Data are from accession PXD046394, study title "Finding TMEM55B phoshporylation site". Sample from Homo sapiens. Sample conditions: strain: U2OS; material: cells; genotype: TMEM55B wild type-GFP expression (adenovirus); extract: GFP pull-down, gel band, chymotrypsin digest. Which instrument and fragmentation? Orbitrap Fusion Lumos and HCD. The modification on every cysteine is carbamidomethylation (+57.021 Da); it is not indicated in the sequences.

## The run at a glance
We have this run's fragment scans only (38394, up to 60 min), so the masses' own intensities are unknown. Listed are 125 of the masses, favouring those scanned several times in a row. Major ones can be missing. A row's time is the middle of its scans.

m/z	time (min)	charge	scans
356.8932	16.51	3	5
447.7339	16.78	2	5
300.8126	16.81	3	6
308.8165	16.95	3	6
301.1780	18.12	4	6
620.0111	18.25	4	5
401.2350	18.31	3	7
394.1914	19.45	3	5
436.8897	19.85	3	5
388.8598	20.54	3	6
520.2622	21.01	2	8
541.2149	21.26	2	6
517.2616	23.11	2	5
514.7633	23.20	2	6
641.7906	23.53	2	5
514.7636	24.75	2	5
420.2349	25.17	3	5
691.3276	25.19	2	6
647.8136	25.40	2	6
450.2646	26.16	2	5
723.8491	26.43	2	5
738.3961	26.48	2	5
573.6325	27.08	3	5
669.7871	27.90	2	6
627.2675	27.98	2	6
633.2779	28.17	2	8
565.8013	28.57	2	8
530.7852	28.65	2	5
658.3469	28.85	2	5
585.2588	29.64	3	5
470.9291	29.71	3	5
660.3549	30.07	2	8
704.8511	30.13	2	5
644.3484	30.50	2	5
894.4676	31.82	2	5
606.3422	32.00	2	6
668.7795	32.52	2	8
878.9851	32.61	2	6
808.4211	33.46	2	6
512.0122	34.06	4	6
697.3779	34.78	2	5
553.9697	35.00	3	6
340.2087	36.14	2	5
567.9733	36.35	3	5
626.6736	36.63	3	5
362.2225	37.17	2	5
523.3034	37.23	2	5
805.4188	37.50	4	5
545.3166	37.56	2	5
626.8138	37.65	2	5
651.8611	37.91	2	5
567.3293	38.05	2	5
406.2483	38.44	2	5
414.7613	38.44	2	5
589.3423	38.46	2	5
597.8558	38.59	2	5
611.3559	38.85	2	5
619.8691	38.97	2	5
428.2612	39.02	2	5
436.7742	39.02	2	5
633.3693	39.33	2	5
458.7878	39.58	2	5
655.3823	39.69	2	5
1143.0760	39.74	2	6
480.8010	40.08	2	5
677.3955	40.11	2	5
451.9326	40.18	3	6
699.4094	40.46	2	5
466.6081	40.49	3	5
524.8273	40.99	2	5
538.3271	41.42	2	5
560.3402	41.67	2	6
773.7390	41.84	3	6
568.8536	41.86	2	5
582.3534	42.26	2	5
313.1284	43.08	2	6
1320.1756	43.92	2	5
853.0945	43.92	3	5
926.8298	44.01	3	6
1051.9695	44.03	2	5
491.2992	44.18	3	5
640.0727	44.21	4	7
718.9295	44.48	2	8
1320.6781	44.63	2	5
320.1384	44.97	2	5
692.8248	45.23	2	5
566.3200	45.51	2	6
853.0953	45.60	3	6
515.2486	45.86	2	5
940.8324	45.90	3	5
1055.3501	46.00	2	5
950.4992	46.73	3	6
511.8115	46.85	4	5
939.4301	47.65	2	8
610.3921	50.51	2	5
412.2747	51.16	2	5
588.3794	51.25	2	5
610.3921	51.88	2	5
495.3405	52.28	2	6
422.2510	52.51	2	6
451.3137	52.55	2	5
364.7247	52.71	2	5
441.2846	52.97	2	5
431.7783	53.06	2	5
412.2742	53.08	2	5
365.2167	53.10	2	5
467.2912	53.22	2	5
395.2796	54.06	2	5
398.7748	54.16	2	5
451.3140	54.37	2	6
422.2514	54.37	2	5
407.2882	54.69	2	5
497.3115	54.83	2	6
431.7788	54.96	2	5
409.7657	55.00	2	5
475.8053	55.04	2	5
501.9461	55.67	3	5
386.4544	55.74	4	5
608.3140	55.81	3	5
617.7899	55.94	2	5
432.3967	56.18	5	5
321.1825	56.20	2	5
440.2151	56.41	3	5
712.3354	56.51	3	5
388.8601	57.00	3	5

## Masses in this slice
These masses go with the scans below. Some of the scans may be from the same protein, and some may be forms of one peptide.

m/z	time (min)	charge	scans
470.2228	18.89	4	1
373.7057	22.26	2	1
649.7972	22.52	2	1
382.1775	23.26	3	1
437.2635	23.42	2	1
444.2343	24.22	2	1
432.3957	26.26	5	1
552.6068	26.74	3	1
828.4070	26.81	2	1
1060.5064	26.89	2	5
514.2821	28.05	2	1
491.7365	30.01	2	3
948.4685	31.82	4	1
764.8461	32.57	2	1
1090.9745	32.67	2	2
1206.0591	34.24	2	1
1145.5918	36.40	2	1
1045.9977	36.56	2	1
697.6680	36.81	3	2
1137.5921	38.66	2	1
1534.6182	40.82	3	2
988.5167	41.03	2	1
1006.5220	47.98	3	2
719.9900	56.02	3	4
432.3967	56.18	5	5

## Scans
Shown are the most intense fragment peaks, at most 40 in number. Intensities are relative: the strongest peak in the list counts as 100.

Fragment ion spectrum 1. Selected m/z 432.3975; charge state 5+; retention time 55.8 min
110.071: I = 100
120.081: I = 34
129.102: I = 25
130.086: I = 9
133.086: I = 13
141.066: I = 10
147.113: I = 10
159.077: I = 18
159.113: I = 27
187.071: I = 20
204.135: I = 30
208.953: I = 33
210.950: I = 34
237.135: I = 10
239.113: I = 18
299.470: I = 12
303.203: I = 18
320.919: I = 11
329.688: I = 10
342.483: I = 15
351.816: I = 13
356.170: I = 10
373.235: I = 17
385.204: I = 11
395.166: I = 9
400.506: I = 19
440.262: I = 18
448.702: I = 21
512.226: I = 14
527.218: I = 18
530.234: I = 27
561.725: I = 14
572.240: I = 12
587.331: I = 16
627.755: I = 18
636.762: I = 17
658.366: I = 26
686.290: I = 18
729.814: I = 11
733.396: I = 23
Explained peaks: {"110.071": "imm(H)", "120.081": "imm(F)", "129.102": "y1-18", "130.086": "y1-17", "141.066": "int. AS-18", "147.113": "y1", "159.077": "int. AS", "187.071": "int. GE", "204.135": "y2", "237.135": "int. HV", "239.113": "b2", "303.203": "y3", "329.688": "y6(2+)", "356.170": "int. AFH", "385.204": "y7-18(2+)", "440.262": "y4", "512.226": "b5-18", "527.218": "b10(2+)", "530.234": "b5", "561.725": "b11-18(2+)", "587.331": "y5", "627.755": "y12-18(2+)", "636.762": "y12(2+)", "658.366": "y6", "686.290": "b14(2+)", "729.814": "y14(2+)"}
What it could be:
#1 HTFSGVASVESSSGEAFHVGK plus a potassium ion in place of a proton (+37.956 Da), site not determined	0.90
Source protein: Alpha-2-HS-glycoprotein (AHSG, P12763, Bos taurus), a common contaminant

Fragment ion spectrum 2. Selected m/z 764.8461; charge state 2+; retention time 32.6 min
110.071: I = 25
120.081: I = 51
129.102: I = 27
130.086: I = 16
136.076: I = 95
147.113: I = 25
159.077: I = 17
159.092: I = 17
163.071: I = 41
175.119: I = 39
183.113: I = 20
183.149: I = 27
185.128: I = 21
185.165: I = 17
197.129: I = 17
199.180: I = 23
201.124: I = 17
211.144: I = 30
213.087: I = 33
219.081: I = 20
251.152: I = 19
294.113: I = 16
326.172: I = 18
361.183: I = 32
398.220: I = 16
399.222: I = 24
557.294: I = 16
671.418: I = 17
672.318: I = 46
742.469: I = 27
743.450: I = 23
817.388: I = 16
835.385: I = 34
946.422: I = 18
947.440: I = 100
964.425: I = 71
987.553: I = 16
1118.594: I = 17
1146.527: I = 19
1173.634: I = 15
Explained peaks: {"136.076": "imm(Y)", "163.071": "y2", "183.149": "a2", "211.144": "b2", "294.113": "y3", "399.222": "b4", "557.294": "b6", "672.318": "b7", "835.385": "b8", "946.422": "b9-18", "964.425": "b9", "1146.527": "b11-18"}
What it could be:
#1 PLTSASDYEISAMSG	0.99
Source protein: TBC1 domain family member 9 (TBC1D9, Q6ZT07)

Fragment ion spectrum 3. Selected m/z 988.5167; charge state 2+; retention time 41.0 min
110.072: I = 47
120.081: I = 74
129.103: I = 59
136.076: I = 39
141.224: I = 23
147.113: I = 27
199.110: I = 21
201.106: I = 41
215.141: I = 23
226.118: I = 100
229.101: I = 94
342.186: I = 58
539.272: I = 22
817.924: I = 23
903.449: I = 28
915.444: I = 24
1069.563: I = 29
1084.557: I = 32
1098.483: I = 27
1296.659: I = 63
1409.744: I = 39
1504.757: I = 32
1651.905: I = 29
Explained peaks: -
What it could be: unknown

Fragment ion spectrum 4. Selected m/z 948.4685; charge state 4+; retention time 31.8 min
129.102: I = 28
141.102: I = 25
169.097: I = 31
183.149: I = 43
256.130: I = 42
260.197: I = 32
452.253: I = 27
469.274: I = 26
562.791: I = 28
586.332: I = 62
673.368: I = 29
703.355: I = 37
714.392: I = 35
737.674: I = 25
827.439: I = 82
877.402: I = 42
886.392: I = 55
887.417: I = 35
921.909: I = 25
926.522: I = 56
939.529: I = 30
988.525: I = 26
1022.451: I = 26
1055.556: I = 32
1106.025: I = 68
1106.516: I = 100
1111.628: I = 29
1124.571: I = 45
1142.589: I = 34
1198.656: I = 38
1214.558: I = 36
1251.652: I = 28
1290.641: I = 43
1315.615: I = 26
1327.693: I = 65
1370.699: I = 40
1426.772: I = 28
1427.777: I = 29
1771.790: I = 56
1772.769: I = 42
Explained peaks: {"129.102": "y1-18", "169.097": "b2-17", "256.130": "int. PAS", "260.197": "y2", "562.791": "b11-18(2+)", "737.674": "y21(3+)", "827.439": "b8", "877.402": "y8", "886.392": "y16(2+)", "921.909": "y17(2+)", "926.522": "b9", "1055.556": "b10", "1106.025": "y21(2+)", "1124.571": "b11-18", "1142.589": "b11", "1370.699": "b13", "1771.790": "y16"}
What it could be:
#1 KGPGQPYVVESVEPLPASLAPDSEEHSLGGQMEDIK	0.90
Source protein: TBC1 domain family member 9 (TBC1D9, Q6ZT07)

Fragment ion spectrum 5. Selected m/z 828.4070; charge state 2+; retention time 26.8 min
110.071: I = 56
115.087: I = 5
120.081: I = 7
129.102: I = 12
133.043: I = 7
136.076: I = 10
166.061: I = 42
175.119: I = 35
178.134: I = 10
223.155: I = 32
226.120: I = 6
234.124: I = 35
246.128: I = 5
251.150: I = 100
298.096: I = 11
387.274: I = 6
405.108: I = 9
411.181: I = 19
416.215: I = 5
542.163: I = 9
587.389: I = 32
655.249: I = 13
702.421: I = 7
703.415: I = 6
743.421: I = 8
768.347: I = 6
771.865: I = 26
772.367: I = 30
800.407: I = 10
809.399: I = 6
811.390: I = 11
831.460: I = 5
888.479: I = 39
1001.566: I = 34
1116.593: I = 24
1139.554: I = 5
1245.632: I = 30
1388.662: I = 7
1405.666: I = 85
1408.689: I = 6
Explained peaks: {"110.071": "imm(H)", "133.043": "imm(C(cam))", "175.119": "y1", "223.155": "a2", "251.150": "b2", "298.096": "int. HC", "387.274": "y3", "405.108": "int. CED", "411.181": "b3", "587.389": "y5", "655.249": "b5", "702.421": "y6", "768.347": "b6", "771.865": "y13(2+)", "772.367": "y13(2+)+i", "831.460": "y7", "888.479": "y8", "1001.566": "y9", "1116.593": "y10", "1245.632": "y11", "1405.666": "y12"}
What it could be:
#1 LHCEDIGEDTVLVR	0.99
Source protein: TBC1 domain family member 9 (TBC1D9, Q6ZT07)

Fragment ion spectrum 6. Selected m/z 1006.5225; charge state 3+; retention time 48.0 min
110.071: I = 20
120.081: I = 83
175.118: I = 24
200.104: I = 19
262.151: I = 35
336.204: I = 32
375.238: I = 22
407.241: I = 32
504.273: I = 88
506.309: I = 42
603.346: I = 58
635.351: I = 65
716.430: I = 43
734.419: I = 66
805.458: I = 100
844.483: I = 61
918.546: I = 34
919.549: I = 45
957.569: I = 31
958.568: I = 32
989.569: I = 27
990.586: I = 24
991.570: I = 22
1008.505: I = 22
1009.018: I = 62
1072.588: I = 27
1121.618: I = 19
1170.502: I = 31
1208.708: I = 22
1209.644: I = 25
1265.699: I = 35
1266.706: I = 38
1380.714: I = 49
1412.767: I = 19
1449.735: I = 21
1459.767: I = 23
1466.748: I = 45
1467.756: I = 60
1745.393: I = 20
Explained peaks: {"110.071": "imm(H)", "120.081": "imm(F)", "175.118": "y1", "262.151": "y2", "336.204": "b3", "375.238": "y3", "407.241": "b4", "504.273": "y4", "506.309": "b5", "603.346": "y5", "635.351": "b6", "716.430": "y6", "734.419": "b7", "805.458": "b8", "844.483": "y7", "918.546": "b9", "957.569": "y8", "958.568": "y8+i", "989.569": "b10", "1449.735": "y13-17", "1459.767": "y27(2+)", "1466.748": "y13", "1467.756": "y13+i"}
What it could be:
#1 VVHAVEVALATFNAESN(+0.98)GSYLQLVEISR	0.95
Source protein: Alpha-2-HS-glycoprotein (AHSG, P12763, Bos taurus), a common contaminant

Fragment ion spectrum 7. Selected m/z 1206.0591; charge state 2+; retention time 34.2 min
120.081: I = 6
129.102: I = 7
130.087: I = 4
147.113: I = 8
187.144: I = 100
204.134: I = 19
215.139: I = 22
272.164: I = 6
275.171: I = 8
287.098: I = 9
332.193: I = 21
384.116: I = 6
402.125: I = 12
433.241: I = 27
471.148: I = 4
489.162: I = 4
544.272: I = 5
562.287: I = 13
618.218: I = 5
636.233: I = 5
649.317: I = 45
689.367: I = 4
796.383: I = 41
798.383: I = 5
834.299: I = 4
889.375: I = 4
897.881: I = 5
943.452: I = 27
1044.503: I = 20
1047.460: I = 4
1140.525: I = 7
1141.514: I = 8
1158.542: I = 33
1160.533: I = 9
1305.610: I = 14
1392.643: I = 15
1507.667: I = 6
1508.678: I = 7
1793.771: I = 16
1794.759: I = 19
Explained peaks: -
What it could be: no peptide assigned

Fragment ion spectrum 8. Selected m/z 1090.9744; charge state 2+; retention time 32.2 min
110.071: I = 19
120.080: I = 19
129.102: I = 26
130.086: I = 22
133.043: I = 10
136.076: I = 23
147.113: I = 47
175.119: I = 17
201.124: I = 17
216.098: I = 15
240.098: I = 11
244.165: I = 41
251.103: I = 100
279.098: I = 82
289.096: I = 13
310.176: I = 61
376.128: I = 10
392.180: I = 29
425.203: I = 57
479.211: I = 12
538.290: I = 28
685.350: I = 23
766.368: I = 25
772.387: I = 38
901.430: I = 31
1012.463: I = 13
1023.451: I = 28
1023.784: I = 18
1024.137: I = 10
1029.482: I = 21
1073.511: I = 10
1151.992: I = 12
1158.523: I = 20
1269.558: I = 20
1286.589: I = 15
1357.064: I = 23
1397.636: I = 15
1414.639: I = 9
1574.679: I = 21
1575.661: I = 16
Explained peaks: {"120.080": "imm(F)", "129.102": "y1-18", "130.086": "y1-17", "133.043": "imm(C(cam))", "136.076": "imm(Y)", "147.113": "y1", "201.124": "int. LS", "216.098": "int. SQ", "251.103": "a2", "279.098": "b2", "289.096": "int. QC", "310.176": "y2", "376.128": "int. SQC", "392.180": "b3", "425.203": "y3", "479.211": "b4", "538.290": "y4", "685.350": "y5", "772.387": "y6", "901.430": "y7", "1012.463": "y8-17", "1029.482": "y8", "1158.523": "y9", "1269.558": "y10-17", "1286.589": "y10", "1414.639": "y11", "1574.679": "y12"}
What it could be:
#1 DYLSQCQQEQESFIDYK	0.99
Source protein: Cell cycle progression protein 1 (CCPG1, Q9ULG6)

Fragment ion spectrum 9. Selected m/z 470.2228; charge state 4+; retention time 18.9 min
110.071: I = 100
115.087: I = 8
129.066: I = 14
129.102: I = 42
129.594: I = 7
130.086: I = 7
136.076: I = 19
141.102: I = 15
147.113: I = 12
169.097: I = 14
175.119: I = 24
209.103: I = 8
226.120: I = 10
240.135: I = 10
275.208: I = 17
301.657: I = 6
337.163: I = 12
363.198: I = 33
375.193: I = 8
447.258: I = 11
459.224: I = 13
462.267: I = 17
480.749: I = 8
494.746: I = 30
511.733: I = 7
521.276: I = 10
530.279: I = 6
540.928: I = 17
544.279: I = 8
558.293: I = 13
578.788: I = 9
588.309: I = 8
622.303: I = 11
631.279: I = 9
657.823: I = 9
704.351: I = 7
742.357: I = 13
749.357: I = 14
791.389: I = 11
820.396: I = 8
Explained peaks: {"110.071": "imm(H)", "175.119": "y1", "363.198": "y3", "462.267": "y4", "540.928": "y14(3+)", "742.357": "y13(2+)"}
What it could be:
#1 EQHGDLCRPGEHVTSR	0.90
Source protein: Phosphatidylinositol-3,5-bisphosphate 3-phosphatase MTMR3 (MTMR3, Q13615)

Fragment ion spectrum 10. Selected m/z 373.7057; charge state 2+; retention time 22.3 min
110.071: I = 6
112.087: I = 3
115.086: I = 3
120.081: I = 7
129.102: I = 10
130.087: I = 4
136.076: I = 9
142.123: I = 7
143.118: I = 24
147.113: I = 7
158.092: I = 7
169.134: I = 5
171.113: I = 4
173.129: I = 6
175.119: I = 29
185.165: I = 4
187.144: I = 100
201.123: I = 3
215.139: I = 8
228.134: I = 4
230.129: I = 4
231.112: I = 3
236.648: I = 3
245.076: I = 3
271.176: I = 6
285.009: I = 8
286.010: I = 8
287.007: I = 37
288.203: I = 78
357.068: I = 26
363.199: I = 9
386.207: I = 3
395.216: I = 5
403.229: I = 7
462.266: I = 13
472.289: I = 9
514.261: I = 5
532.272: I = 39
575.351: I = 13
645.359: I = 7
Explained peaks: {"129.102": "y1-18", "130.087": "y1-17", "147.113": "y1", "187.144": "a2", "215.139": "b2", "386.207": "y4-17", "403.229": "y4", "514.261": "y5-18", "532.272": "y5", "645.359": "y6"}
What it could be:
#1 TLEQAGK	0.95
Source protein: Suprabasin (SBSN, Q6UWP8)

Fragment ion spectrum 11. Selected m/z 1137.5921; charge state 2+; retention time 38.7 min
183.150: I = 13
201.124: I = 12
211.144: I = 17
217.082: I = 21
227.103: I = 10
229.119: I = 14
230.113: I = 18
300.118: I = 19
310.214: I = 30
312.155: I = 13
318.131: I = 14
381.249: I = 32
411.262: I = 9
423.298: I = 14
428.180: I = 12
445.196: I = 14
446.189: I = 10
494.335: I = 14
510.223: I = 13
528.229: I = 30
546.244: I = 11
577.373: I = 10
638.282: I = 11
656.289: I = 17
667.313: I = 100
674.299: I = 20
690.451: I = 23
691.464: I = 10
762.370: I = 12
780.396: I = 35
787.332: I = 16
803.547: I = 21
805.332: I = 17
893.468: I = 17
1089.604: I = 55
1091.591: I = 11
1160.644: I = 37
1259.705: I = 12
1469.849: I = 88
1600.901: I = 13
Explained peaks: {"183.150": "int. PL-28", "201.124": "a2", "211.144": "int. PL", "217.082": "int. TD", "227.103": "int. PE", "229.119": "b2", "230.113": "int. TQ", "300.118": "int. TDT-18", "310.214": "int. PLV", "312.155": "b3-18", "318.131": "int. TDT", "381.249": "int. PLVA", "423.298": "int. PVIL", "445.196": "b4", "446.189": "int. TDTQ", "528.229": "b5-18", "546.244": "b5", "577.373": "int. PLVAPV", "656.289": "b6-18", "667.313": "y5", "674.299": "b6", "780.396": "y6", "787.332": "b7-18", "805.332": "b7", "893.468": "y7", "1089.604": "y9", "1160.644": "y10", "1259.705": "y11", "1469.849": "y13", "1600.901": "y14"}
What it could be:
#1 EVTDTQMPLVAPVILPEMYK	0.99
Source protein: Importin-9 (IPO9, Q96P70)

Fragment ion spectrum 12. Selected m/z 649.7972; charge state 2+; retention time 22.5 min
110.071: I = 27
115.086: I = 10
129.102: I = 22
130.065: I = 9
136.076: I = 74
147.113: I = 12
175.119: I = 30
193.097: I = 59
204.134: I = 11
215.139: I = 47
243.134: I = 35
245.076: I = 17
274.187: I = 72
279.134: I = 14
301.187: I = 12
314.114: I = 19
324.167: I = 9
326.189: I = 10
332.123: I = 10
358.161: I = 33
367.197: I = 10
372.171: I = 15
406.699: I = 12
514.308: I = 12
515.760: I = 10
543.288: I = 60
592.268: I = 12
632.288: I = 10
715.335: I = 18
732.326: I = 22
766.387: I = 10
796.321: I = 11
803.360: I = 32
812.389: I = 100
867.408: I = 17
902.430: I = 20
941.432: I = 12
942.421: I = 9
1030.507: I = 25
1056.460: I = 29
Explained peaks: {"175.119": "y1", "215.139": "a2", "243.134": "b2", "245.076": "int. ED", "274.187": "y2", "358.161": "b3", "406.699": "y8(2+)", "543.288": "y5", "715.335": "y7", "812.389": "y8", "941.432": "y9", "1056.460": "y10"}
What it could be:
#1 IEDEPGDGPDVR	0.99
Source protein: P antigen family member 2 (PAGE2, Q7Z2X7) (or a close relative)

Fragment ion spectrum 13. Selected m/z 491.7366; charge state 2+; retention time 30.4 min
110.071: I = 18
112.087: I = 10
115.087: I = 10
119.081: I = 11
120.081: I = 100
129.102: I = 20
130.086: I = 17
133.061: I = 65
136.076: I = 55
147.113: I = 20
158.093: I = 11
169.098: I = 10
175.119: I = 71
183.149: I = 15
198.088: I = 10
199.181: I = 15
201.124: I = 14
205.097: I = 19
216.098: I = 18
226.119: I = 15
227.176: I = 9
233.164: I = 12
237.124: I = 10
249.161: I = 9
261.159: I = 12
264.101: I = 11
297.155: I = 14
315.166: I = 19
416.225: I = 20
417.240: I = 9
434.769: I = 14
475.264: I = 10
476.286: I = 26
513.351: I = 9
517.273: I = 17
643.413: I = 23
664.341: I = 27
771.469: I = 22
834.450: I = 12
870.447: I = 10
Explained peaks: {"112.087": "imm(R-17)", "136.076": "imm(Y)", "158.093": "y1-17", "175.119": "y1", "476.286": "y4"}
What it could be:
#1 (-17.03)-QMTYSLTR	0.65
Source protein: Mitochondrial dicarboxylate carrier (SLC25A10, Q9UBX3), if the peptide is right

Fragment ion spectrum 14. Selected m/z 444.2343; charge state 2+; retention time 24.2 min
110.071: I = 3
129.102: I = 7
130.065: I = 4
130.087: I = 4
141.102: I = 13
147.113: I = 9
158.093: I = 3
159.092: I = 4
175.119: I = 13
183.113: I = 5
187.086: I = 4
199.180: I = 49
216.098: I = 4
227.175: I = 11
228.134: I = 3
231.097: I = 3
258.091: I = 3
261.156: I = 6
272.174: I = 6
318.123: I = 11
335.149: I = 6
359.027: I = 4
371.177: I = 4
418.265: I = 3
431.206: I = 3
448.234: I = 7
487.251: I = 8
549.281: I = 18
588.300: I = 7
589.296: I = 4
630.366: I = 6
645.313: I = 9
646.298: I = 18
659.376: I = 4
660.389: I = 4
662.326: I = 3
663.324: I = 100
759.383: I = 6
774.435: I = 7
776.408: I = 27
Explained peaks: {"129.102": "y1-18", "130.087": "y1-17", "147.113": "y1", "159.092": "imm(W)", "261.156": "y2", "272.174": "a2", "487.251": "y4", "588.300": "y5"}
What it could be:
#1 LWTPENK	0.90
Source protein: TBC1 domain family member 9 (TBC1D9, Q6ZT07)

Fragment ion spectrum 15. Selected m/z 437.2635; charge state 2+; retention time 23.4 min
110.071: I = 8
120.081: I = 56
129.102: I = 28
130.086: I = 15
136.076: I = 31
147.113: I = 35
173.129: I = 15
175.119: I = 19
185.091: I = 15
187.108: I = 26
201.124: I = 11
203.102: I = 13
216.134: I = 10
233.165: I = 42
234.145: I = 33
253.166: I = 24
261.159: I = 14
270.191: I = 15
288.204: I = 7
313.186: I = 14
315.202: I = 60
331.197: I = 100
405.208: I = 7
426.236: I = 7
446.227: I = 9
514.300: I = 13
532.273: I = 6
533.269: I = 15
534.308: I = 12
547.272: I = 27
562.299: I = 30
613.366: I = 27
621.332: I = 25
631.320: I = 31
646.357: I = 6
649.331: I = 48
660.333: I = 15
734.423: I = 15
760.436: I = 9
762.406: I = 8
Explained peaks: {"120.081": "imm(F)", "129.102": "y1-18", "130.086": "y1-17", "147.113": "y1", "201.124": "y2-17", "233.165": "a2", "261.159": "b2", "315.202": "y3", "426.236": "y4-17", "514.300": "y5", "613.366": "y6", "760.436": "y7"}
What it could be:
#1 LFVAQPAK	0.99
Source protein: TBC1 domain family member 9 (TBC1D9, Q6ZT07)
Looks chimeric with: IRYESLTDPSK, charge 3, m/z 436.90; its peaks: y2 234.145, b2 270.191, y3 331.197, y4 446.227, y5 547.272, b4 562.299, b5 649.331

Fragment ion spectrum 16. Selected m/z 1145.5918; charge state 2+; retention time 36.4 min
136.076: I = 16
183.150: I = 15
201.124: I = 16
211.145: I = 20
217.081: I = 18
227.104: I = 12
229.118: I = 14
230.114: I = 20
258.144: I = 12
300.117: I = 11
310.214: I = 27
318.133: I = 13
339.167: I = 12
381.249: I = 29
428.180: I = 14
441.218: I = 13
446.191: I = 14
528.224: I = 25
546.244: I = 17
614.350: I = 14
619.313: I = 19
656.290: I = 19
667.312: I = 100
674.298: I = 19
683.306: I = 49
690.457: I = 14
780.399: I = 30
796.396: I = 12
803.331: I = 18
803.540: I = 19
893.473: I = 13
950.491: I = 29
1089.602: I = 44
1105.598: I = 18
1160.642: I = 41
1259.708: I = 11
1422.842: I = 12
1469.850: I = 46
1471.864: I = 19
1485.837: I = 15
Relative to scan 11, the neutral mass is about 16.00 Da heavier. The peaks in common include scan 11's b6, y5, y6, y7, y9, y10, y11 and y13.
Explained peaks: {"136.076": "imm(Y)", "183.150": "int. PL-28", "201.124": "a2", "211.145": "int. PL", "217.081": "int. TD", "227.104": "int. PE", "229.118": "b2", "230.114": "int. TQ", "300.117": "int. TDT-18", "310.214": "int. PLV", "318.133": "int. TDT", "381.249": "int. PLVA", "441.218": "y3", "446.191": "int. TDTQ", "528.224": "b5-18", "546.244": "b5", "656.290": "b6-18", "667.312": "y5", "674.298": "b6", "780.399": "y6", "803.331": "b7-18", "893.473": "y7", "1089.602": "y9", "1160.642": "y10", "1259.708": "y11", "1469.850": "y13"}
What it could be:
#1 EVTDTQM(+15.99)PLVAPVILPEMYK	0.99
Source protein: Importin-9 (IPO9, Q96P70)

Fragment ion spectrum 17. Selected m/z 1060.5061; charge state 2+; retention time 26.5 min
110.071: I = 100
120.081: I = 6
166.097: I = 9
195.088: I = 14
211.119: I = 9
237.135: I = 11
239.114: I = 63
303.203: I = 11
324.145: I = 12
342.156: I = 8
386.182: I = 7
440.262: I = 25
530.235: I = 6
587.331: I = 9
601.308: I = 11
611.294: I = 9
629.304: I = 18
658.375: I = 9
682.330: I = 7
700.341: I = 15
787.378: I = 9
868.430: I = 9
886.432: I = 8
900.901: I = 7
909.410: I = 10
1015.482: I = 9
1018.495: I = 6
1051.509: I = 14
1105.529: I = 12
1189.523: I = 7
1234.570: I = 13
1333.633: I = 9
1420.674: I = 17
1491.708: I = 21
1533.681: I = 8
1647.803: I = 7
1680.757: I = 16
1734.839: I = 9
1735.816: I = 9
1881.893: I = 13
Against scan 1, the neutral mass is about 37.95 Da lighter. Recurring here: scan 1's b2, b5, y3, y4, y5 and y6.
Explained peaks: {"110.071": "imm(H)", "120.081": "imm(F)", "211.119": "a2", "237.135": "int. HV", "239.114": "b2", "303.203": "y3", "386.182": "b3", "440.262": "y4", "530.235": "b5", "587.331": "y5", "601.308": "a6", "611.294": "b6-18", "629.304": "b6", "658.375": "y6", "682.330": "b7-18", "700.341": "b7", "787.378": "b8", "868.430": "b9-18", "886.432": "b9", "909.410": "b18(2+)", "1015.482": "b10", "1018.495": "y10", "1051.509": "precursor-18(2+)", "1105.529": "y11", "1234.570": "y12", "1333.633": "y13", "1420.674": "y14", "1491.708": "y15", "1533.681": "b16", "1647.803": "y17", "1680.757": "b17", "1734.839": "y18", "1881.893": "y19"}
What it could be:
#1 HTFSGVASVESSSGEAFHVGK	0.99
Source protein: Alpha-2-HS-glycoprotein (AHSG, P12763, Bos taurus), a common contaminant

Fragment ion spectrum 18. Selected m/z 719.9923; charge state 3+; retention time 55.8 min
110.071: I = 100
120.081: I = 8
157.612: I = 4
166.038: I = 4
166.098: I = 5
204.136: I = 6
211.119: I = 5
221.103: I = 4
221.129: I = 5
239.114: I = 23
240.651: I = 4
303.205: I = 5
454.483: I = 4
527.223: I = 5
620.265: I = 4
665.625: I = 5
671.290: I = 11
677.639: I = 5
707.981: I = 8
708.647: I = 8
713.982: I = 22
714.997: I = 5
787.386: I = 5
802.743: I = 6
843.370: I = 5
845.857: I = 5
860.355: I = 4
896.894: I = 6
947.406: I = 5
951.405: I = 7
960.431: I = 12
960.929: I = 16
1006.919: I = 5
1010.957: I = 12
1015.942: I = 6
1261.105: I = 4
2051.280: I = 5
Explained peaks: {"110.071": "imm(H)", "120.081": "imm(F)", "204.136": "y2", "211.119": "a2", "221.103": "b2-18", "239.114": "b2", "303.205": "y3", "527.223": "b10(2+)", "713.982": "precursor-18(3+)", "787.386": "b8", "843.370": "y17(2+)", "960.431": "y19(2+)", "960.929": "y19(2+)+i", "1010.957": "y20(2+)"}
What it could be:
#1 HTFSGVASVESSSGEAFHVGK and a potassium ion in place of a proton (+37.956 Da), position not fixed by the fragments	0.40
Source protein: Alpha-2-HS-glycoprotein (AHSG, P12763, Bos taurus), a common contaminant, if the peptide is right

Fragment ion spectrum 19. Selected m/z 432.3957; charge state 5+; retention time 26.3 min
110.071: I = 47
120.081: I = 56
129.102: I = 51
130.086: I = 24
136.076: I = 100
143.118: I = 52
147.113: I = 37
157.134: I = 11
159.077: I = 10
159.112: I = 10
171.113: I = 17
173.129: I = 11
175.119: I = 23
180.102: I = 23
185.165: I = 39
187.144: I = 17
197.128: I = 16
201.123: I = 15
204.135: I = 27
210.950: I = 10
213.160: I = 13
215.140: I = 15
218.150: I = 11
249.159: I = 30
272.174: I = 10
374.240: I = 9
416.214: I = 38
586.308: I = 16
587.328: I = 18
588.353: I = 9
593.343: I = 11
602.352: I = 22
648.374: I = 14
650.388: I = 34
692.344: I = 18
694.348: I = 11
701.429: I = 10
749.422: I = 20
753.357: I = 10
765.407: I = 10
Explained peaks: {"110.071": "imm(H)", "120.081": "imm(F)", "129.102": "y1-18", "130.086": "y1-17", "147.113": "y1", "204.135": "y2", "587.328": "y5"}
What it could be:
#1 HTFSGVASVESSSGEAFHVGK, carrying a calcium ion in place of two protons (+37.947 Da) at an undetermined site	0.40
Source protein: Alpha-2-HS-glycoprotein (AHSG, P12763, Bos taurus), a common contaminant, if the peptide is right

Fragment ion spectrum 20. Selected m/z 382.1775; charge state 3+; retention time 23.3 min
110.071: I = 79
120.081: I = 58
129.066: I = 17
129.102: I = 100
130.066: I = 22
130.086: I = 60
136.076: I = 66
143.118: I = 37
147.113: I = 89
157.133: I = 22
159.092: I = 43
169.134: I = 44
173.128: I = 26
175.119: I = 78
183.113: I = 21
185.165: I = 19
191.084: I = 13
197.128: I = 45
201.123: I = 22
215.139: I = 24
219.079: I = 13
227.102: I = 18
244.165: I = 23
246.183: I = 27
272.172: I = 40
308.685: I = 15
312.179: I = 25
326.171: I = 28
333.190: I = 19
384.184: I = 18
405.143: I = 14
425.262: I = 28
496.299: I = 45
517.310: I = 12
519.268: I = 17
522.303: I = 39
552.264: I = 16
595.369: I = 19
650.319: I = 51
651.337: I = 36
Explained peaks: {"110.071": "imm(H)", "129.102": "y1-18", "130.086": "y1-17", "147.113": "y1", "159.092": "imm(W)", "333.190": "y2", "384.184": "y5-18(2+)", "519.268": "y3"}
What it could be:
#1 NSGTEHWWK	0.90
Source protein: Importin-9 (IPO9, Q96P70)

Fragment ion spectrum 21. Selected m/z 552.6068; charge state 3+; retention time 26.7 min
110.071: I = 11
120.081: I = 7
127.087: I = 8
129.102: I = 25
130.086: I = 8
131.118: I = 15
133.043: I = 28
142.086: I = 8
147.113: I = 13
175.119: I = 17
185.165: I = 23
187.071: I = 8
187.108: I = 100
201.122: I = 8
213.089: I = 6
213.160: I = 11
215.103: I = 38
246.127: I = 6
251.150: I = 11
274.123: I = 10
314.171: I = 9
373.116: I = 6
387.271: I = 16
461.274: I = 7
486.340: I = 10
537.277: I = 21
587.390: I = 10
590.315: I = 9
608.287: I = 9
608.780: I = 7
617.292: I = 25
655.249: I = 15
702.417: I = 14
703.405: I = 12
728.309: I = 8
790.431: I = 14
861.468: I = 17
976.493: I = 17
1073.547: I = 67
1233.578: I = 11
The same neutral mass as scan 5, in a different charge state and at about the same time. Recurring here: that scan's b2, b5, y1, y3, y5 and y6.
Explained peaks: {"110.071": "imm(H)", "133.043": "imm(C(cam))", "175.119": "y1", "251.150": "b2", "387.271": "y3", "486.340": "y4", "587.390": "y5", "655.249": "b5", "702.417": "y6"}
What it could be:
#1 LHCEDIGEDTVLVR	0.99
Source protein: TBC1 domain family member 9 (TBC1D9, Q6ZT07)

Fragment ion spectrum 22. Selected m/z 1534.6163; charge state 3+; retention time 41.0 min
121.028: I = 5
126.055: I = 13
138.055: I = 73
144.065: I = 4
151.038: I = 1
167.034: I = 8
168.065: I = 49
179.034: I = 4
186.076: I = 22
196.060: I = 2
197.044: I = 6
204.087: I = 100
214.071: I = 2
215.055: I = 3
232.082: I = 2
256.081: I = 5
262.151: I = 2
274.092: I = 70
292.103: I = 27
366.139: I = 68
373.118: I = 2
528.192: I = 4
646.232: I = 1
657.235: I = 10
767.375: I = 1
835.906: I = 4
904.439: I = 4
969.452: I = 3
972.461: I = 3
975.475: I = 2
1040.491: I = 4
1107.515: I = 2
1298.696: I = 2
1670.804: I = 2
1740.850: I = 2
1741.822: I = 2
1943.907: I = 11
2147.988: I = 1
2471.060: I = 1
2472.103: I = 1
Explained peaks: {"138.055": "HexNAc fragment oxonium", "144.065": "HexNAc fragment oxonium", "168.065": "HexNAc-2H2O oxonium", "186.076": "HexNAc-H2O oxonium", "204.087": "HexNAc oxonium", "262.151": "y2", "274.092": "NeuAc-H2O oxonium", "292.103": "NeuAc oxonium", "366.139": "HexHexNAc oxonium", "373.118": "int. CPD", "528.192": "Hex2HexNAc oxonium", "646.232": "b5", "657.235": "HexHexNAcNeuAc oxonium", "969.452": "b8", "972.461": "Y1(2+)", "1040.491": "b9", "1740.850": "Y0", "1943.907": "Y1", "2471.060": "Y4"}
What it could be:
#1 LCPDCPLLAPLN(+2861.00)DSR	0.90
Source protein: Alpha-2-HS-glycoprotein (AHSG, P12763, Bos taurus), a common contaminant

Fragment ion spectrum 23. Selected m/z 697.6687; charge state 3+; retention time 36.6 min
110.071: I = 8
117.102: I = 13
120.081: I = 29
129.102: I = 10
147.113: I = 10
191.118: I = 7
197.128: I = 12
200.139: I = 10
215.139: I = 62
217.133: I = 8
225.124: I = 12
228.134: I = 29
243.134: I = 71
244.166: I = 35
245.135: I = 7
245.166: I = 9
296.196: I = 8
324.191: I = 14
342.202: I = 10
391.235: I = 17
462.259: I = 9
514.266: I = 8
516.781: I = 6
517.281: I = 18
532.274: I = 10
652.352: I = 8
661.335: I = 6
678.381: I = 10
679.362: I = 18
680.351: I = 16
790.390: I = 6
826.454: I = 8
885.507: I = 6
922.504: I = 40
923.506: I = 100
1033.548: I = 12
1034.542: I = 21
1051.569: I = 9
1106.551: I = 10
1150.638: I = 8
Explained peaks: {"129.102": "y1-18", "147.113": "y1", "200.139": "a2", "228.134": "b2"}
What it could be:
#1 NIADLMTQAGVEELESENK	0.60
Source protein: Heat shock factor-binding protein 1 (HSBP1, O75506), if the peptide is right
Looks chimeric with: ELVQPFSSLFPK, charge 2, m/z 696.38; its peaks: b2 243.134, y2 244.166, b3 342.202, y3 391.235, y6 678.381, y8 922.504

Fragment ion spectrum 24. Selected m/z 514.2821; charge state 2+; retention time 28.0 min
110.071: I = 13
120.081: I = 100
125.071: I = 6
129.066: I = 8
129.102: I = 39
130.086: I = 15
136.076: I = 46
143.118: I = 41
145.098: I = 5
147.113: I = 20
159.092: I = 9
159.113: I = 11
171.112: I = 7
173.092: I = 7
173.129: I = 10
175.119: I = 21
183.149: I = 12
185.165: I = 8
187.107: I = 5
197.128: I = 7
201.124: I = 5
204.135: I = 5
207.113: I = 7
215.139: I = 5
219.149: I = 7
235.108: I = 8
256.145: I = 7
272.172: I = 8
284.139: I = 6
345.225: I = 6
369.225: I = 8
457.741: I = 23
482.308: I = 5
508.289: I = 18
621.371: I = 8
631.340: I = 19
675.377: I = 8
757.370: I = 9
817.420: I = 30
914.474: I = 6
Explained peaks: {"129.102": "y1-18", "130.086": "y1-17", "147.113": "y1", "159.092": "imm(W)", "183.149": "a2", "369.225": "a3", "457.741": "y7(2+)", "631.340": "y5", "817.420": "y6", "914.474": "y7"}
What it could be:
#1 LPWEQNLK	0.99
Source protein: Serine/threonine-protein kinase VRK2 (VRK2, Q86Y07)

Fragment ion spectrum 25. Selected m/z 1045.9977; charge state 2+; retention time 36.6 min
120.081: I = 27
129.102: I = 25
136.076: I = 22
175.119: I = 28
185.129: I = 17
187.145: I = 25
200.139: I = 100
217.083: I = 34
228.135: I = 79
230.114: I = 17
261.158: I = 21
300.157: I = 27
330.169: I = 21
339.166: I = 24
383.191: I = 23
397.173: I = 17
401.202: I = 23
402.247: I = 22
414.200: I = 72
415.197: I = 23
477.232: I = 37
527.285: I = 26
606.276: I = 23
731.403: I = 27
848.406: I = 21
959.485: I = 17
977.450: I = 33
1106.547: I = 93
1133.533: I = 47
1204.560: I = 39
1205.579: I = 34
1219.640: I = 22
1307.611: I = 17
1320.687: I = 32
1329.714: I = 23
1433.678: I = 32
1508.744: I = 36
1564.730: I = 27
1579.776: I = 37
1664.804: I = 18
Explained peaks: {"129.102": "y1-18", "185.129": "int. IA", "200.139": "a2", "217.083": "int. ES", "228.135": "b2", "230.114": "int. TQ", "261.158": "y2", "300.157": "int. IAD", "330.169": "int. LES", "397.173": "b4-17", "414.200": "b4", "477.232": "y4", "527.285": "b5", "606.276": "y5", "848.406": "y7", "977.450": "y8", "1133.533": "y10", "1204.560": "y11", "1433.678": "y13", "1564.730": "y14"}
What it could be:
#1 NIADLMTQAGVEELESENK	0.99
Source protein: Heat shock factor-binding protein 1 (HSBP1, O75506)

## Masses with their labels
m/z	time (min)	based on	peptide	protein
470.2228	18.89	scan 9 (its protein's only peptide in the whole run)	EQHGDLCRPGEHVTSR	MTMR3 (rests on one peptide)
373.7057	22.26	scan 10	TLEQAGK	SBSN
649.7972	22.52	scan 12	IEDEPGDGPDVR	PAGE2 (or a close relative)
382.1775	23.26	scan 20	NSGTEHWWK	IPO9
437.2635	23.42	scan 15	LFVAQPAK	TBC1D9
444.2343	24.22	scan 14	LWTPENK	TBC1D9
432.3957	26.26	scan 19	HTFSGVASVESSSGEAFHVGK + a calcium ion in place of two protons (+37.947 Da) (site open) (only a guess)	AHSG of Bos taurus, a contaminant, if the peptide is right
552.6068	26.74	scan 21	LHCEDIGEDTVLVR	TBC1D9
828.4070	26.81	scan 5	LHCEDIGEDTVLVR	TBC1D9
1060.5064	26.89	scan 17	HTFSGVASVESSSGEAFHVGK	AHSG of Bos taurus, a contaminant
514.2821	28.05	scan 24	LPWEQNLK	VRK2
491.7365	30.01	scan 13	(-17.03)-QMTYSLTR (uncertain)	SLC25A10, if the peptide is right
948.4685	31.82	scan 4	KGPGQPYVVESVEPLPASLAPDSEEHSLGGQMEDIK	TBC1D9
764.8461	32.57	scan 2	PLTSASDYEISAMSG	TBC1D9
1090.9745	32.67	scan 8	DYLSQCQQEQESFIDYK	CCPG1
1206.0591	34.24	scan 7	unassigned	-
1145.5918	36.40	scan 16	EVTDTQM(+15.99)PLVAPVILPEMYK	IPO9
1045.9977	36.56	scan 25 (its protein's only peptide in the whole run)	NIADLMTQAGVEELESENK	HSBP1 (rests on one peptide)
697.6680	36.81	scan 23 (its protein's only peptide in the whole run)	NIADLMTQAGVEELESENK (uncertain)	HSBP1, if the peptide is right (rests on one peptide)
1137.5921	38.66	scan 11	EVTDTQMPLVAPVILPEMYK	IPO9
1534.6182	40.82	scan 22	LCPDCPLLAPLN(+2861.00)DSR	AHSG of Bos taurus, a contaminant
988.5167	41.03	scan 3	unassigned	-
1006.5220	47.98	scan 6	VVHAVEVALATFNAESN(+0.98)GSYLQLVEISR	AHSG of Bos taurus, a contaminant
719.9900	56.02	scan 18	HTFSGVASVESSSGEAFHVGK and a potassium ion in place of a proton (+37.956 Da), position not fixed by the fragments (only a guess)	AHSG of Bos taurus, a contaminant, if the peptide is right
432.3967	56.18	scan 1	HTFSGVASVESSSGEAFHVGK and a potassium ion in place of a proton (+37.956 Da), position not fixed by the fragments	AHSG of Bos taurus, a contaminant

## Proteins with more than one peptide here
- Scans 1, 6, 17 and 22: 3 peptides of Alpha-2-HS-glycoprotein (AHSG, P12763, Bos taurus), a common contaminant. These scans cover residues 145-187 and 313-333 of its 359 residues. Scans 18 and 19 may belong here too.
- Scans 2, 4, 5, 14, 15 and 21: 5 peptides of TBC1 domain family member 9 (TBC1D9, Q6ZT07). These scans cover residues 1006-1012, 1069-1076, 1099-1134, 1178-1191 and 1252-1266 of its 1266 residues.
- Scans 11, 16 and 20: 2 peptides of Importin-9 (IPO9, Q96P70). These scans cover residues 176-195 and 437-445 of its 1041 residues.